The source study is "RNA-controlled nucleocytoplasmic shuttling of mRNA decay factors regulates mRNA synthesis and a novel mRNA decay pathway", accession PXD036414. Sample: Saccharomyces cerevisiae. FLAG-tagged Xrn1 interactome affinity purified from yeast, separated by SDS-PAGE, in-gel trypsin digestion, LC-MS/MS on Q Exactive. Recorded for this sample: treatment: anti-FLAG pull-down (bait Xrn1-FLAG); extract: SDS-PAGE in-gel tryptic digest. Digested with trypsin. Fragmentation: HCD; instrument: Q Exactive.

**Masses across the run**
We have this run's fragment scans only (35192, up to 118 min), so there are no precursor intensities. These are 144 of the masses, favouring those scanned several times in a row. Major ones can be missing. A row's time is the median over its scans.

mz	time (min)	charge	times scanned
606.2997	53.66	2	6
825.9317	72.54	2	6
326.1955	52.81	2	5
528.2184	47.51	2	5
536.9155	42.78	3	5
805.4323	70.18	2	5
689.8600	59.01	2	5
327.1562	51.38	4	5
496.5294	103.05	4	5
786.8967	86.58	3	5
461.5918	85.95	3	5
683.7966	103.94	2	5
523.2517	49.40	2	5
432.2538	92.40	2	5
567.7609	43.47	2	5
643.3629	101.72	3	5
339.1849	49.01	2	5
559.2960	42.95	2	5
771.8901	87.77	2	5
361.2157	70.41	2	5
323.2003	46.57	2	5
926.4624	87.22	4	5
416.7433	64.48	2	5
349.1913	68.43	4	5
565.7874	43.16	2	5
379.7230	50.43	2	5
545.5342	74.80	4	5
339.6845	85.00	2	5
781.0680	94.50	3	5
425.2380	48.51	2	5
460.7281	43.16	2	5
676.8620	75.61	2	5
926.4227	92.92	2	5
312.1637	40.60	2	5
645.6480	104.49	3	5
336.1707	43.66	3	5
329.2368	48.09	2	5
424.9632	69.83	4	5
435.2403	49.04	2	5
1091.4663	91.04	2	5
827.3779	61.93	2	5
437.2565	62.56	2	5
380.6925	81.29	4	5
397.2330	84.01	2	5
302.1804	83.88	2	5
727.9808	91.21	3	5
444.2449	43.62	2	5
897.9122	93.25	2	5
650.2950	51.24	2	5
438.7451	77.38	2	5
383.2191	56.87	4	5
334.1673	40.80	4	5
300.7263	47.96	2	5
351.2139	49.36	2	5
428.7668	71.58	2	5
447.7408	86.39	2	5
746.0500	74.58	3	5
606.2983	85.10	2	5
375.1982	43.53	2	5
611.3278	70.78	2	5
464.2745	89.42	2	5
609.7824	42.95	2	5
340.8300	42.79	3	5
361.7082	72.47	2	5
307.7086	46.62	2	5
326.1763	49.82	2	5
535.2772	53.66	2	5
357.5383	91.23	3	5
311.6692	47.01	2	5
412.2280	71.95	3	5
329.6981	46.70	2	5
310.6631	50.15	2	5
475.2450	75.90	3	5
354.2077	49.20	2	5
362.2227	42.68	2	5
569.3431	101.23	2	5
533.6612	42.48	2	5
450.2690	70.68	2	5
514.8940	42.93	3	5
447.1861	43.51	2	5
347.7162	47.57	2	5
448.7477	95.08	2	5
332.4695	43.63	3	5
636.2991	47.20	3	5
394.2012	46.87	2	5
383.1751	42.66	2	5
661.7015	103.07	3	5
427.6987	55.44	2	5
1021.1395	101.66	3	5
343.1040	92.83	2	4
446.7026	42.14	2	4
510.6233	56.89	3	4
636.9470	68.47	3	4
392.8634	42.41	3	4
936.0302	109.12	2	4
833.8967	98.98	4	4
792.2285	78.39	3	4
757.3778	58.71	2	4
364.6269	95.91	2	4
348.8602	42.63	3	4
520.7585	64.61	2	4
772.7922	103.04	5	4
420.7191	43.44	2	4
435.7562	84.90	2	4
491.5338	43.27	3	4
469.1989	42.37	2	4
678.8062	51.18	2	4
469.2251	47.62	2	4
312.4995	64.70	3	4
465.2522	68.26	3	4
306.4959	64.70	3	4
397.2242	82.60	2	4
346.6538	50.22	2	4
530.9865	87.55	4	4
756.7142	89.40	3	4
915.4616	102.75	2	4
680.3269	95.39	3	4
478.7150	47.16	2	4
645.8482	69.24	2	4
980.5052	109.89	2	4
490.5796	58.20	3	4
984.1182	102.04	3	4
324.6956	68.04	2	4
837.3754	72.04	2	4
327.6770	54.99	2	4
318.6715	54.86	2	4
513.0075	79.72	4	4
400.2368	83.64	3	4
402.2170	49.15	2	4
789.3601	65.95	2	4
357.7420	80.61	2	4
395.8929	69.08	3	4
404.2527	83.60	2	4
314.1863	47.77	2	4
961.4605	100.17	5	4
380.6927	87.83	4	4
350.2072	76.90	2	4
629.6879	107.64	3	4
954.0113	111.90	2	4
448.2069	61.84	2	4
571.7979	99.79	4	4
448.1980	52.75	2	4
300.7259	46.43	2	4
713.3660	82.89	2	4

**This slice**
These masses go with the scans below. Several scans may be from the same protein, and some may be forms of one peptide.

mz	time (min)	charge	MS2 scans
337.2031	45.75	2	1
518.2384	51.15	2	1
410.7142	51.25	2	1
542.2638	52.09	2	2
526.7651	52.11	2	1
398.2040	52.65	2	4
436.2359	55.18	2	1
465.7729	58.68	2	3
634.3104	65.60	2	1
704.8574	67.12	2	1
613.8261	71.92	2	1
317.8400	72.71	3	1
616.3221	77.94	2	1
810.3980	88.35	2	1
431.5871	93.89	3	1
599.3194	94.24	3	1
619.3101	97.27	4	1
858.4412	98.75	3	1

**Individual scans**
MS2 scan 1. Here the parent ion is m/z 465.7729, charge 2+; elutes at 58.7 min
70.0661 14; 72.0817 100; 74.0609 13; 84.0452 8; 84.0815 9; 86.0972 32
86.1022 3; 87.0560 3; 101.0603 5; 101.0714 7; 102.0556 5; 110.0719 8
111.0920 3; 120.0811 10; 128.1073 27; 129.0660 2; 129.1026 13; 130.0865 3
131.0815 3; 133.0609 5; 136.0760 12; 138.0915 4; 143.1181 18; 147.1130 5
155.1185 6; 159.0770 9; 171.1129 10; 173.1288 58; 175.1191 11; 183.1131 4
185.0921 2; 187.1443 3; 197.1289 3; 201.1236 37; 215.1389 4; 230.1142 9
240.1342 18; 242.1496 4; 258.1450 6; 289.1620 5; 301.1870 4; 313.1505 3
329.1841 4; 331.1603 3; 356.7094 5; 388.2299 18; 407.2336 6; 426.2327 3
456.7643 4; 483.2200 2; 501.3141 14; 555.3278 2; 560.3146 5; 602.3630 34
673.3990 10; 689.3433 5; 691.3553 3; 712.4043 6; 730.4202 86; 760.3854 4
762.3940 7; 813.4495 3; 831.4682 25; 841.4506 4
Best match: VTGATIVNR
Confidence: 0.99
From: T-complex protein 1 subunit gamma (CCT3, P39077)
Peaks accounted for: 72.0817 imm. V, 730.4202 y7, 173.1288 a2, 201.1236 b2, 602.3630 y5, 86.0972 imm. L/I, 831.4682 y8, 388.2299 y3, 240.1342 b3-H2O, 501.3141 y4, 74.0609 imm. T, 175.1191 y1, 673.3990 y6, 230.1142 int TGA, 159.0770 int TG, 101.0714 int GA-CO, 407.2336 y8-H2O 2+, 712.4043 y7-H2O, 258.1450 b3, 289.1620 y2, 356.7094 y7-H2O 2+, 329.1841 b4, 301.1870 a4, 183.1131 b2-H2O, 215.1389 int TI, 456.7643 precursor-H2O 2+, 87.0560 imm. N, 187.1443 int TI-CO, 331.1603 int TGAT, 131.0815 int TG-CO, 197.1289 int TI-H2O, 129.0660 int GA

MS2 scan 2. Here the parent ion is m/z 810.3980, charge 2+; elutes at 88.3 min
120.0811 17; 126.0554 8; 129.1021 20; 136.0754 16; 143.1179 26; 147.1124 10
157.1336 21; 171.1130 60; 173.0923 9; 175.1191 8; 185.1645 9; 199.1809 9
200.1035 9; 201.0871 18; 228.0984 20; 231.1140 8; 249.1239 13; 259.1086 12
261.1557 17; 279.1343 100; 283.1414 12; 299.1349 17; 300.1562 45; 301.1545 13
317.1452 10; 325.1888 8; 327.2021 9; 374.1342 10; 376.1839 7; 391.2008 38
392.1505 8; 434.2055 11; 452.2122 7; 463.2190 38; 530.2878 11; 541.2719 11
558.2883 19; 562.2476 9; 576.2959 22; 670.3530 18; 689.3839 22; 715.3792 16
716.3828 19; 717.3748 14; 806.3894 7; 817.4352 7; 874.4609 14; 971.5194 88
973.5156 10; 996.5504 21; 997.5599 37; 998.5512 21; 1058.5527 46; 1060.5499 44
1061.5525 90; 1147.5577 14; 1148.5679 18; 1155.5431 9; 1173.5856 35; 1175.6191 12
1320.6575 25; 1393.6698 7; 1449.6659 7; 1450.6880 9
Best match: VAEFDSPGQLLSDNK
Confidence: 0.99
From: Metal resistance protein YCF1 (YCF1, P39109)
Peaks accounted for: 971.5194 y9, 171.1130 b2, 1058.5527 y10, 300.1562 b3, 463.2190 y4, 1173.5856 y11, 143.1179 a2, 1320.6575 y12, 576.2959 y5, 689.3839 y6, 129.1021 y1-H2O, 558.2883 y5-H2O, 261.1557 y2, 120.0811 imm. F, 874.4609 y8, 283.1414 int PGQ, 147.1124 y1, 562.2476 b5, 1155.5431 y11-H2O, 817.4352 y7, 1449.6659 y13, 376.1839 y3

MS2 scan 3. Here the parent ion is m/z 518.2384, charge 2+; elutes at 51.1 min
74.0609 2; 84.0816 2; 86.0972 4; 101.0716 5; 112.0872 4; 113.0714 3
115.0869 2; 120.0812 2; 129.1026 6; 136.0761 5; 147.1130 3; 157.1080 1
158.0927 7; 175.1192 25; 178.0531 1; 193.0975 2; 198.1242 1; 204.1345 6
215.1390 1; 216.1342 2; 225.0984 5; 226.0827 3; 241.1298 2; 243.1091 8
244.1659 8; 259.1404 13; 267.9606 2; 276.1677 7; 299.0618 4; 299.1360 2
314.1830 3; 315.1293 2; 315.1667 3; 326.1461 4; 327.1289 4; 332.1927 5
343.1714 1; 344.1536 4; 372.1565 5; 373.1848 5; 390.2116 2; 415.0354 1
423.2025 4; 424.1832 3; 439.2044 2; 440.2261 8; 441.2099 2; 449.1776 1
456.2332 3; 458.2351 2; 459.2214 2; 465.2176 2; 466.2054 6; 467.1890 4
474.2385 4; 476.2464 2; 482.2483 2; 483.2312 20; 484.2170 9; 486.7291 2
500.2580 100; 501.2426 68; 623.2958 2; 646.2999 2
Best match: ELM(+15.99)ADTDPK
Confidence: 0.90
From: AP-3 complex subunit beta (APL6, P46682)
Peaks accounted for: 244.1659 y2, 129.1026 y1-H2O, 372.1565 b3-H2O, 86.0972 imm. L/I, 147.1130 y1, 84.0816 imm. K-NH3, 646.2999 y6, 74.0609 imm. T, 215.1390 a2

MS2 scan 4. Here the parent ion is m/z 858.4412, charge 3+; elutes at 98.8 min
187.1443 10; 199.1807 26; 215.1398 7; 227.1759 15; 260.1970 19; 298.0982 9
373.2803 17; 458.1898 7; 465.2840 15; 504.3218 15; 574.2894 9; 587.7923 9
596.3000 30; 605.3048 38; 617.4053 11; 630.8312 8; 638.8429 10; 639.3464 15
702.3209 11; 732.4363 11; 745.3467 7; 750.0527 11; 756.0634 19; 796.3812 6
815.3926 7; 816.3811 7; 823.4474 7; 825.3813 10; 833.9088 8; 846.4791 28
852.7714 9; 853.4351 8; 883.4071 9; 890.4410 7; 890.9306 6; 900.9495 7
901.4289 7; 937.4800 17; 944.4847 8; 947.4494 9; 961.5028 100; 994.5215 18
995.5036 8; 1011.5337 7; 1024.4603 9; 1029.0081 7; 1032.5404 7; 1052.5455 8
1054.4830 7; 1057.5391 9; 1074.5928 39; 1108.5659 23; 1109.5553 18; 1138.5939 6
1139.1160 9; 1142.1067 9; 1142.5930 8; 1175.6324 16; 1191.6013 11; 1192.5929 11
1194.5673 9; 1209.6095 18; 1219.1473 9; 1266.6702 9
Best match: HC(+57.02)LVNGLDDIGITLQKEEYISR
Confidence: 0.90
From: 3-isopropylmalate dehydratase (LEU1, P07264)
Peaks accounted for: 1209.6095 y21-H2O 2+, 1191.6013 b21-NH3 2+, 1194.5673 b11, 1266.6702 y10, 298.0982 b2, 852.7714 precursor-NH3 3+, 1024.4603 b9, 1052.5455 y8, 1032.5404 y18 2+, 796.3812 y6

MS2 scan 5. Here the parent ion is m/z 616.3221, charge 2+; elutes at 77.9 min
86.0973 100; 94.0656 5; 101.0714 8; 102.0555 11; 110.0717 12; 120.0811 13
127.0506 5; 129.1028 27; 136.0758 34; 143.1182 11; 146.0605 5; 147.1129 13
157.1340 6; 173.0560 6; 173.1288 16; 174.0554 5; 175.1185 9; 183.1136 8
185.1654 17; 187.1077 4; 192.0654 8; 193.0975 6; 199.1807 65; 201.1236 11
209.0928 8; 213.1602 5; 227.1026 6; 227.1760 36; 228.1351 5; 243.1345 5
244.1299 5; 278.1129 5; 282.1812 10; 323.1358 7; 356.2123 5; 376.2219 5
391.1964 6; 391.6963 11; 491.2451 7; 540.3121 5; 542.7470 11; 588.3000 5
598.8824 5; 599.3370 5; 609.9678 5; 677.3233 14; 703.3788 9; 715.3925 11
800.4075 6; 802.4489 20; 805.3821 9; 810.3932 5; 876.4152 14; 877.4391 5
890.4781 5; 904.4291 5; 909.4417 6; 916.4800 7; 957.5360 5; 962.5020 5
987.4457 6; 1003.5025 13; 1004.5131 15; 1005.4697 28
Best match: LLEAQWDTQK
Confidence: 0.99
From: Protein transport protein TIP20 (TIP20, P33891)
Peaks accounted for: 86.0973 imm. L/I, 199.1807 a2, 227.1760 b2, 1005.4697 y8, 129.1028 y1-H2O, 677.3233 y5, 876.4152 y7, 147.1129 y1, 102.0555 imm. E, 805.3821 y6, 101.0714 imm. Q, 491.2451 y4, 987.4457 y8-H2O, 243.1345 int LE, 376.2219 y3, 356.2123 b3

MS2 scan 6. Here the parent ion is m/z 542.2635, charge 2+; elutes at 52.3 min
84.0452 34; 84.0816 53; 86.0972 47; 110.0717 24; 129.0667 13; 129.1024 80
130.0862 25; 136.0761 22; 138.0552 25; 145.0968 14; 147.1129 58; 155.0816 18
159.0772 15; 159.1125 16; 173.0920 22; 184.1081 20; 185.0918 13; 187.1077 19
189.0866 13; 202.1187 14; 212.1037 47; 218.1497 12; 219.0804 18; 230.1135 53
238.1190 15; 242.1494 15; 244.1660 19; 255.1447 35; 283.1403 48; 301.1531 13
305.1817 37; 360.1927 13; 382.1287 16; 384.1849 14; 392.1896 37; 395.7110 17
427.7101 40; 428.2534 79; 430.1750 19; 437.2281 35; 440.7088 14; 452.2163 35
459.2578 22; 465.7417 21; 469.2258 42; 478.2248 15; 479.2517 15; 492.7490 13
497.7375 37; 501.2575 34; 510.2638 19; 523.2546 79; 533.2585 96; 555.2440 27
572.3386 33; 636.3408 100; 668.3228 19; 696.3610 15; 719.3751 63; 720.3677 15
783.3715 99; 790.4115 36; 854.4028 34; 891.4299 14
Best match: AGTAM(+15.99)LAM(+15.99)SAK
Confidence: 0.99
From: Translation initiation factor eIF2B subunit delta (GCD2, P12754)
Peaks accounted for: 636.3408 y6, 783.3715 y7, 533.2585 precursor-H2O 2+, 129.1024 y1-H2O, 523.2546 y5, 719.3751 y7-CH4SO, 147.1129 y1, 84.0816 imm. K-NH3, 230.1135 b3, 283.1403 b4-H2O, 212.1037 b3-H2O, 86.0972 imm. L/I, 469.2258 y9-H2O 2+, 427.7101 y8 2+, 305.1817 y3, 497.7375 y10-H2O 2+, 392.1896 y7 2+, 790.4115 y8-CH4SO, 452.2163 y4, 854.4028 y8, 572.3386 y6-CH4SO, 130.0862 y1-NH3, 173.0920 int TA, 459.2578 y5-CH4SO, 510.2638 precursor-CH4SO 2+, 430.1750 b5-H2O, 155.0816 int TA-H2O, 219.0804 int AM(+15.99), 395.7110 y8-CH4SO 2+, 159.0772 int GT, 478.2248 y9 2+, 384.1849 b5-CH4SO, 145.0968 int TA-CO, 202.1187 a3, 360.1927 y7-CH4SO 2+, 301.1531 b4, 129.0667 b2, 218.1497 y2

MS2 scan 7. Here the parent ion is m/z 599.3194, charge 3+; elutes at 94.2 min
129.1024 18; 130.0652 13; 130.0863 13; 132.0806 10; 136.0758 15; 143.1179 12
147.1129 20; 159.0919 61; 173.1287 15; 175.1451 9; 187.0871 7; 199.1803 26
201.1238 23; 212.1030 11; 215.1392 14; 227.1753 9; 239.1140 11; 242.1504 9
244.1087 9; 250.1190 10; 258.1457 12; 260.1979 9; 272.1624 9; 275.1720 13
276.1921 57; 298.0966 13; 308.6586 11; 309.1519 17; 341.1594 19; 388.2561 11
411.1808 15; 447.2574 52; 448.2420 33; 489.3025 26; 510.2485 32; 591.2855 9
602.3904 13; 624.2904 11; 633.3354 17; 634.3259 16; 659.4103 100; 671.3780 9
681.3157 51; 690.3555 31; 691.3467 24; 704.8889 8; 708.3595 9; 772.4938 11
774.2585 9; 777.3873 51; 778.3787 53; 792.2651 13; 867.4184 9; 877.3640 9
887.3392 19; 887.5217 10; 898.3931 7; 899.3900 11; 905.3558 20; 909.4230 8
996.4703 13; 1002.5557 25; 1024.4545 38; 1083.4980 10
Against scan 4, the neutral mass is about 777.37 Da lighter. Recurring here: scan 4's b2 and b9. Shifted by that mass: that scan's y8 to 275.1720 (y2 here), y10 to 489.3025 (y4 here).
Best match: HC(+57.02)LVNGLDDIGITLQK
Confidence: 0.99
From: 3-isopropylmalate dehydratase (LEU1, P07264)
Peaks accounted for: 659.4103 y6, 681.3157 b6, 1024.4545 b9, 510.2485 b4, 489.3025 y4, 1002.5557 y9, 147.1129 y1, 341.1594 b6 2+, 129.1024 y1-H2O, 411.1808 b3, 298.0966 b2, 130.0863 y1-NH3, 275.1720 y2, 602.3904 y5, 258.1457 y2-NH3, 624.2904 b5, 772.4938 y7, 388.2561 y3, 887.5217 y8, 272.1624 int GIT, 909.4230 b8

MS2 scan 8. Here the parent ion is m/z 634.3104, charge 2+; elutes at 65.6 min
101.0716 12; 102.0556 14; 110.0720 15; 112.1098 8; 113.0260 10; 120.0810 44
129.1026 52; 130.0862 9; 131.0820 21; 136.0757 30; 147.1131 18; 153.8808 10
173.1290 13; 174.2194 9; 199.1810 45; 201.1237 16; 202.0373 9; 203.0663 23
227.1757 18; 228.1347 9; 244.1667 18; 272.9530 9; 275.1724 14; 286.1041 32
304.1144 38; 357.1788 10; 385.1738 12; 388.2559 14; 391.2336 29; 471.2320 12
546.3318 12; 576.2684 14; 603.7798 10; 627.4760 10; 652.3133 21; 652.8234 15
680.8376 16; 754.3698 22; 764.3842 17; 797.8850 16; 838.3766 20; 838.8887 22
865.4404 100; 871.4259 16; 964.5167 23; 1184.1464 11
Best match: SDTVTSASQPFK
Confidence: 0.99
From: Nucleoporin NUP1 (NUP1, P20676)
Peaks accounted for: 865.4404 y8, 129.1026 y1-H2O, 120.0810 imm. F, 304.1144 b3, 286.1041 b3-H2O, 391.2336 y3, 964.5167 y9, 203.0663 b2, 147.1131 y1, 385.1738 b4-H2O, 101.0716 imm. Q, 130.0862 y1-NH3

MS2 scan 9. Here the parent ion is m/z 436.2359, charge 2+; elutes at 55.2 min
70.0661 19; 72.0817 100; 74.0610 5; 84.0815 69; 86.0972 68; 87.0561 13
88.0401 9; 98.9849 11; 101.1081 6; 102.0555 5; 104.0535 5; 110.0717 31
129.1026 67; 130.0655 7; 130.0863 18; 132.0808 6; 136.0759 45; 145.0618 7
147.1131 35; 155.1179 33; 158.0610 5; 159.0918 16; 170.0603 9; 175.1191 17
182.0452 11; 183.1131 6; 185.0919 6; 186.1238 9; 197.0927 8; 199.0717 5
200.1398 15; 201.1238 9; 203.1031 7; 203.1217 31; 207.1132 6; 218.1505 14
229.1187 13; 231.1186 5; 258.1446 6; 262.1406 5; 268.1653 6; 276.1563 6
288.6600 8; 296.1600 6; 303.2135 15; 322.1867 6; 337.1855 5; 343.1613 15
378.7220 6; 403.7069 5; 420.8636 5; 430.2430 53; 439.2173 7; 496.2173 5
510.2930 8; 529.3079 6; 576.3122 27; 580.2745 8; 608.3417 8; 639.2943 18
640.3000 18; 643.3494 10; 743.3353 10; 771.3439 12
Best match: LDNVPSAR
Confidence: 0.65
Runners-up: DIPRAGDK (0.05); something else (0.30)
From: Transcription factor tau 95 kDa subunit (TFC1, P32367), if the peptide is right
Peaks accounted for (first sequence): 72.0817 imm. V, 86.0972 imm. L/I, 430.2430 y4, 70.0661 imm. P, 175.1191 y1, 343.1613 b3, 229.1187 b2, 87.0561 imm. N, 643.3494 y6, 88.0401 imm. D, 201.1238 a2, 529.3079 y5, 207.1132 y4-NH3 2+

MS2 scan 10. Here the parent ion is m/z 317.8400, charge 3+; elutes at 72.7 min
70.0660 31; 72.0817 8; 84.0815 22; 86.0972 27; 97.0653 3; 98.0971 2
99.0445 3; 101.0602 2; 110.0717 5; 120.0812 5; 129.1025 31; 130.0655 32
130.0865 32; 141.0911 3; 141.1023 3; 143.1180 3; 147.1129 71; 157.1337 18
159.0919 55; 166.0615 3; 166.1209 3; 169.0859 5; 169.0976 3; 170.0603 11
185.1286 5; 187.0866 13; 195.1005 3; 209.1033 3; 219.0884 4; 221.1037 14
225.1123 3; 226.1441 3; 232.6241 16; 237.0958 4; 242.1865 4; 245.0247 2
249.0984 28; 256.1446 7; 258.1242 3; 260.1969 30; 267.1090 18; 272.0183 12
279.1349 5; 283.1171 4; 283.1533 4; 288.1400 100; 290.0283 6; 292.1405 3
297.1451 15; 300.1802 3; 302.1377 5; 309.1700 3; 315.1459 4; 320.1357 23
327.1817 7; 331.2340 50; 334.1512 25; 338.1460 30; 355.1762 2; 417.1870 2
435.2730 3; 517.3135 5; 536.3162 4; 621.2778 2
Best match: EHAPWALK
Confidence: 0.99
From: 3-isopropylmalate dehydratase (LEU1, P07264)
Peaks accounted for: 147.1129 y1, 159.0919 imm. W, 331.2340 y3, 130.0865 y1-NH3, 70.0660 imm. P, 129.1025 y1-H2O, 260.1969 y2, 338.1460 b3, 249.0984 b2-H2O, 86.0972 imm. L/I, 320.1357 b3-H2O, 84.0815 imm. K-NH3, 157.1337 int AL-CO, 267.1090 b2, 302.1377 b5-H2O 2+, 185.1286 int AL, 110.0717 imm. H, 517.3135 y4, 242.1865 y2-H2O, 258.1242 int WA, 166.1209 y3 2+, 209.1033 int HA, 169.0976 int AP, 141.1023 int AP-CO, 417.1870 b4-H2O, 355.1762 int APW, 621.2778 b5

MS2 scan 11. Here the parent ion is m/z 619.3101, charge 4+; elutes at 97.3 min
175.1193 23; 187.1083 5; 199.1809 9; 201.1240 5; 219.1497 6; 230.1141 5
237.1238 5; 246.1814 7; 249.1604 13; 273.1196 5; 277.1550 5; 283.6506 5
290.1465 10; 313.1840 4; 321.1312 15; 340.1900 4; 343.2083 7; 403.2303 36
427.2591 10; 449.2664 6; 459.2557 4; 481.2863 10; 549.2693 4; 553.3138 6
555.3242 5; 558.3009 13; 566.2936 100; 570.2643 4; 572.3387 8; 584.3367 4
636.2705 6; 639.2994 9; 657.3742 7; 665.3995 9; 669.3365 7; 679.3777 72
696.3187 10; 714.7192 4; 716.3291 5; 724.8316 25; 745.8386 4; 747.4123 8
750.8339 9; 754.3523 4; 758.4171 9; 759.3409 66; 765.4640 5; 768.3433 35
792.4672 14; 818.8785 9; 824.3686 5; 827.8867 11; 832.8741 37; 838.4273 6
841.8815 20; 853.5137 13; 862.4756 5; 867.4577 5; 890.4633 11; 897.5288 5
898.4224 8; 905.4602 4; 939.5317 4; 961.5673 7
Best match: VFDAHVVHQDENGSFLLYIDR
Confidence: 0.99
From: 3-isopropylmalate dehydratase (LEU1, P07264)
Peaks accounted for: 566.2936 y4, 679.3777 y5, 759.3409 b14-H2O 2+, 832.8741 b15-H2O 2+, 403.2303 y3, 768.3433 b14 2+, 724.8316 b13 2+, 175.1193 y1, 841.8815 b15 2+, 792.4672 y6, 249.1604 int LY-CO, 696.3187 b12 2+, 290.1465 y2, 639.2994 b11 2+, 898.4224 b16 2+, 669.3365 b6, 219.1497 a2, 277.1550 int LY, 283.6506 y4 2+, 273.1196 y2-NH3, 570.2643 b5, 905.4602 b8, 549.2693 y4-NH3, 340.1900 y5 2+, 939.5317 y7

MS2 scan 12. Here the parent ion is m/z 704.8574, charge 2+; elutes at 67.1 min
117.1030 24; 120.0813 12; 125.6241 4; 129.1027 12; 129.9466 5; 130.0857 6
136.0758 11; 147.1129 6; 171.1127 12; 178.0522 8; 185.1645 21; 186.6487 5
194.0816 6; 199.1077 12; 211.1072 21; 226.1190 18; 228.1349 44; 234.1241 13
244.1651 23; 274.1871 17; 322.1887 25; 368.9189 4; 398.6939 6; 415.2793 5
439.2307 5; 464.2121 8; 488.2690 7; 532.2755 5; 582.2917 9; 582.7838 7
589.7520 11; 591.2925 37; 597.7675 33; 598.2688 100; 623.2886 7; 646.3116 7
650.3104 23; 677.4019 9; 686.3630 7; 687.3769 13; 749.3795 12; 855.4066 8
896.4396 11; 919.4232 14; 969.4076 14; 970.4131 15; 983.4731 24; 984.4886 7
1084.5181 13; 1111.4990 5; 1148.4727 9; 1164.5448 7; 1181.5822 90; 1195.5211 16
Best match: VQPTSFVSNNSTK
Confidence: 0.99
From: Trafficking protein particle complex II-specific subunit 120 (TRS120, Q04183)
Peaks accounted for: 1181.5822 y11, 228.1349 b2, 591.2925 y11 2+, 983.4731 y9, 650.3104 y6, 211.1072 b2-NH3, 1084.5181 y10, 129.1027 y1-H2O, 120.0813 imm. F, 749.3795 y7, 896.4396 y8, 582.2917 y11-H2O 2+, 646.3116 y12-H2O 2+, 582.7838 y11-NH3 2+, 1164.5448 y11-NH3, 147.1129 y1, 130.0857 y1-NH3, 532.2755 int PTSFV

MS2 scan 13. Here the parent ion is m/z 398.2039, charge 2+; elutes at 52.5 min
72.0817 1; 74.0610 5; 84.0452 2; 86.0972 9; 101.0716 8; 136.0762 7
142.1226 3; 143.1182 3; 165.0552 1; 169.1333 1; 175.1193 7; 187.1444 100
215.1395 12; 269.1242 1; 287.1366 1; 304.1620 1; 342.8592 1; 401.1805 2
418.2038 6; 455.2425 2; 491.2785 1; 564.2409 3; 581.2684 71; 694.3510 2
Best match: TLAYDGR
Confidence: 0.70
Runners-up: TLYADGR (0.10); something else (0.20)
From: Phosphoribosylaminoimidazole carboxylase (ADE2, P21264), if the peptide is right
Peaks accounted for (first sequence): 187.1444 a2, 581.2684 y5, 215.1395 b2, 86.0972 imm. L/I, 136.0762 imm. Y, 175.1193 y1, 74.0610 a1, 564.2409 y5-NH3, 694.3510 y6

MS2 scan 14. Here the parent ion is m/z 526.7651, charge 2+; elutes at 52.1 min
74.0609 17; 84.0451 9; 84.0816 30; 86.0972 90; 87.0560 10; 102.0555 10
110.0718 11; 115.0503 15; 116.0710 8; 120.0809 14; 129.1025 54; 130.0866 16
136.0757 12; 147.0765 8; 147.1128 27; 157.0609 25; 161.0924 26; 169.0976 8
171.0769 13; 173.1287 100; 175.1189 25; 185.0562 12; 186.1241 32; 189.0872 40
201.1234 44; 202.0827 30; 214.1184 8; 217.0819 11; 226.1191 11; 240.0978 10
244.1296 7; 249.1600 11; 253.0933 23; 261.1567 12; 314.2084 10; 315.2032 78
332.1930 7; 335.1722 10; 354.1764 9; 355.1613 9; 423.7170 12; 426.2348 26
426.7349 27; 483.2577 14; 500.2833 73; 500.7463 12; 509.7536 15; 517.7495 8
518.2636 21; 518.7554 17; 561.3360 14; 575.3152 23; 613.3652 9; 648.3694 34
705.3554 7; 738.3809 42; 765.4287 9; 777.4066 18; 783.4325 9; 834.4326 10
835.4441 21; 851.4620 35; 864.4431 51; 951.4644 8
Best match: TSSESTLTAR
Confidence: 0.99
From: Alcohol O-acetyltransferase 2 (ATF2, P53296)
Peaks accounted for: 86.0972 imm. L/I, 864.4431 y8, 189.0872 b2, 648.3694 y6, 161.0924 a2, 175.1189 y1, 777.4066 y7, 74.0609 a1, 561.3360 y5, 171.0769 b2-H2O, 423.7170 y8-H2O 2+, 102.0555 imm. E, 84.0451 imm. E-H2O

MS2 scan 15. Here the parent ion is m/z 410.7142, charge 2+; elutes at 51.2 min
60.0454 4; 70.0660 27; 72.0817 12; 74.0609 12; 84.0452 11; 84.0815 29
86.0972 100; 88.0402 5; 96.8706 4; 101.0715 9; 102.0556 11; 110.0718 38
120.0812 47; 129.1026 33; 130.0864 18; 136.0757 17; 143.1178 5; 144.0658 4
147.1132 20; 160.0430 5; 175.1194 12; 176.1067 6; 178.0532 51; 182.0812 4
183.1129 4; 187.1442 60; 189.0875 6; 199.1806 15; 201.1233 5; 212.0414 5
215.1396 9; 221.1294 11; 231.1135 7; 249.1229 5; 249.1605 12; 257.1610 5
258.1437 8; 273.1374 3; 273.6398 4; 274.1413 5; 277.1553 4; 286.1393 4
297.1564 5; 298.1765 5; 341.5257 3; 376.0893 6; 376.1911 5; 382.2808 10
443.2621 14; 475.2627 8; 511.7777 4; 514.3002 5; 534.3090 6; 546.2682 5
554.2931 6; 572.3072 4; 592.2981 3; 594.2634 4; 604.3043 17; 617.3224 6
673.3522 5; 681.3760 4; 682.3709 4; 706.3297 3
Best match: FTEPAQK
Confidence: 0.95
From: Nucleoporin NUP1 (NUP1, P20676) (or a close relative)
Peaks accounted for: 120.0812 imm. F, 129.1026 y1-H2O, 84.0815 imm. K-NH3, 70.0660 imm. P, 147.1132 y1, 130.0864 y1-NH3, 443.2621 y4, 74.0609 imm. T, 221.1294 a2, 84.0452 imm. E-H2O, 102.0556 imm. E, 101.0715 imm. Q, 258.1437 y2-NH3, 231.1135 b2-H2O, 554.2931 y5-H2O, 297.1564 int PAQ, 673.3522 y6, 257.1610 y2-H2O, 249.1229 b2, 572.3072 y5

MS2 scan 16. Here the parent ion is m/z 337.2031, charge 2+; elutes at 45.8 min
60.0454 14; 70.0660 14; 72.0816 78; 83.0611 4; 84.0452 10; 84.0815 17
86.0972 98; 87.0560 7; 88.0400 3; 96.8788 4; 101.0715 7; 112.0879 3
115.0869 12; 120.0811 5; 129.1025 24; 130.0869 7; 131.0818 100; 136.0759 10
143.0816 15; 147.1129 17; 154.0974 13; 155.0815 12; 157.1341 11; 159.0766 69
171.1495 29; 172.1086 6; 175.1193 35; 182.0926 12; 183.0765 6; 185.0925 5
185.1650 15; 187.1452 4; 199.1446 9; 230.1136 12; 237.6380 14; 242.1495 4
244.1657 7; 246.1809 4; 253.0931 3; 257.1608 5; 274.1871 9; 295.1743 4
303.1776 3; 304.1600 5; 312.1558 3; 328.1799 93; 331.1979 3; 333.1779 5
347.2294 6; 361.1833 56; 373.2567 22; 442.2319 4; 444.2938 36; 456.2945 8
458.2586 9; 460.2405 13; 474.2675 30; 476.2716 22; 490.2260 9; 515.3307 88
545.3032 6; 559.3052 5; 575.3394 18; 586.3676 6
Best match: SAAAVVR
Confidence: 0.99
From: 3-isopropylmalate dehydratase (LEU1, P07264)
Peaks accounted for: 131.0818 a2, 515.3307 y5, 72.0816 imm. V, 159.0766 b2, 444.2938 y4, 175.1193 y1, 373.2567 y3, 60.0454 a1, 230.1136 b3, 274.1871 y2, 586.3676 y6, 257.1608 y2-NH3, 242.1495 int AAV, 112.0879 imm. R-NH3

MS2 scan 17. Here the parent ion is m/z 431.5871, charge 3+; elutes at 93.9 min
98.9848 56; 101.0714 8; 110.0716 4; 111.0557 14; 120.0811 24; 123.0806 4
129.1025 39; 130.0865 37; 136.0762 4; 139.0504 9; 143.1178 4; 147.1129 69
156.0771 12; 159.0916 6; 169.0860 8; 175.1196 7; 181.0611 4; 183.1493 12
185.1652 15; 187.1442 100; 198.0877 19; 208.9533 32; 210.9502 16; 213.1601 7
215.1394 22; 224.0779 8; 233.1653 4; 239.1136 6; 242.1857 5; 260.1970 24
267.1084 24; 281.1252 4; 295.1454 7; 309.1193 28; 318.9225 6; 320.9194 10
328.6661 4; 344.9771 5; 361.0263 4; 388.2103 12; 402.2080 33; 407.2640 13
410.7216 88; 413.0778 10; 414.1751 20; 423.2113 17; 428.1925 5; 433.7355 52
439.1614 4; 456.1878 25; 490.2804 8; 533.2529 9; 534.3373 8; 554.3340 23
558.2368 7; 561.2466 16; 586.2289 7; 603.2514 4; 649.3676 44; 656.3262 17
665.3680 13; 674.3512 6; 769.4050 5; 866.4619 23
Best match: TLVIPIGHWTR
Confidence: 0.99
From: Trafficking protein particle complex II-specific subunit 120 (TRS120, Q04183)
Peaks accounted for: 187.1442 a2, 433.7355 y7 2+, 866.4619 y7, 215.1394 b2, 656.3262 y5, 490.2804 y8 2+, 175.1196 y1, 159.0916 imm. W, 769.4050 y6, 328.6661 y5 2+, 110.0716 imm. H

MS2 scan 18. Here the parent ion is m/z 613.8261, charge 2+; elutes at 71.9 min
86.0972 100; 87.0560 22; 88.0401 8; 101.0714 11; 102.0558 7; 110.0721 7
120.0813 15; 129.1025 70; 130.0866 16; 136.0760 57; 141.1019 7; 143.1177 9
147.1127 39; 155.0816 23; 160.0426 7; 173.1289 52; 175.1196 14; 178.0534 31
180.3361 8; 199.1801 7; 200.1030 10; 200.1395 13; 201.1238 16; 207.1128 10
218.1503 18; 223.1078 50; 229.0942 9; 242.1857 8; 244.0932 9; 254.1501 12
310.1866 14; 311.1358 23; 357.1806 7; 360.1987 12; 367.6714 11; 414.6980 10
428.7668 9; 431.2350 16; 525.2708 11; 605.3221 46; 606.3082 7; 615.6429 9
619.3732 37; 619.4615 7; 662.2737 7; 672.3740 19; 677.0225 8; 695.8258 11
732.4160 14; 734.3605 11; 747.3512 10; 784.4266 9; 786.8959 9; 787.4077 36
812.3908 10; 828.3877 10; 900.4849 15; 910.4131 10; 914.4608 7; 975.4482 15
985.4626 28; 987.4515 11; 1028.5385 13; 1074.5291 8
Best match: KINDFEYVAK
Confidence: 0.90
From: Trafficking protein particle complex II-specific subunit 120 (TRS120, Q04183)
Peaks accounted for: 86.0972 imm. L/I, 129.1025 y1-H2O, 136.0760 imm. Y, 147.1127 y1, 985.4626 y8, 87.0560 imm. N, 218.1503 y2, 201.1238 y2-NH3, 130.0866 y1-NH3, 120.0813 imm. F, 200.1395 y2-H2O, 242.1857 b2, 88.0401 imm. D, 102.0558 imm. E

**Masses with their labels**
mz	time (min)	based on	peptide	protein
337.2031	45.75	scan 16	SAAAVVR	LEU1
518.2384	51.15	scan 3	ELM(+15.99)ADTDPK	APL6
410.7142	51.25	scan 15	FTEPAQK	NUP1 (or a close relative)
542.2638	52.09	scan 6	AGTAM(+15.99)LAM(+15.99)SAK	GCD2
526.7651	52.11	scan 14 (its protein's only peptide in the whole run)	TSSESTLTAR	ATF2 (rests on one peptide)
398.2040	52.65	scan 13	TLAYDGR (uncertain)	ADE2, if the peptide is right
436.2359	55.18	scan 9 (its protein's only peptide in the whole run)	LDNVPSAR (uncertain)	TFC1, if the peptide is right (rests on one peptide)
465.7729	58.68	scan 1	VTGATIVNR	CCT3
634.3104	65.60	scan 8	SDTVTSASQPFK	NUP1
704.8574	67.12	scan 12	VQPTSFVSNNSTK	TRS120
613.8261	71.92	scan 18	KINDFEYVAK	TRS120
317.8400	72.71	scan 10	EHAPWALK	LEU1
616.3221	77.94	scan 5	LLEAQWDTQK	TIP20
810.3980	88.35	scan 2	VAEFDSPGQLLSDNK	YCF1
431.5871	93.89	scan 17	TLVIPIGHWTR	TRS120
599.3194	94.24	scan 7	HC(+57.02)LVNGLDDIGITLQK	LEU1
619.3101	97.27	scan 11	VFDAHVVHQDENGSFLLYIDR	LEU1
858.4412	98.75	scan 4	HC(+57.02)LVNGLDDIGITLQKEEYISR	LEU1

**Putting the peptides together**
- Scans 4, 7, 10, 11 and 16: 5 peptides of 3-isopropylmalate dehydratase (LEU1, P07264). These scans cover residues 16-36, 370-376, 632-639 and 717-738 of its 779 residues.
- Scans 8 and 15: 2 peptides of Nucleoporin NUP1 (NUP1, P20676). These scans cover residues 412-423 and 638-644 of its 1076 residues. 1 of the peptides could also come from a close relative.
- Scans 12, 17 and 18: 3 peptides of Trafficking protein particle complex II-specific subunit 120 (TRS120, Q04183). These scans cover residues 18-28, 601-610 and 705-717 of its 1289 residues.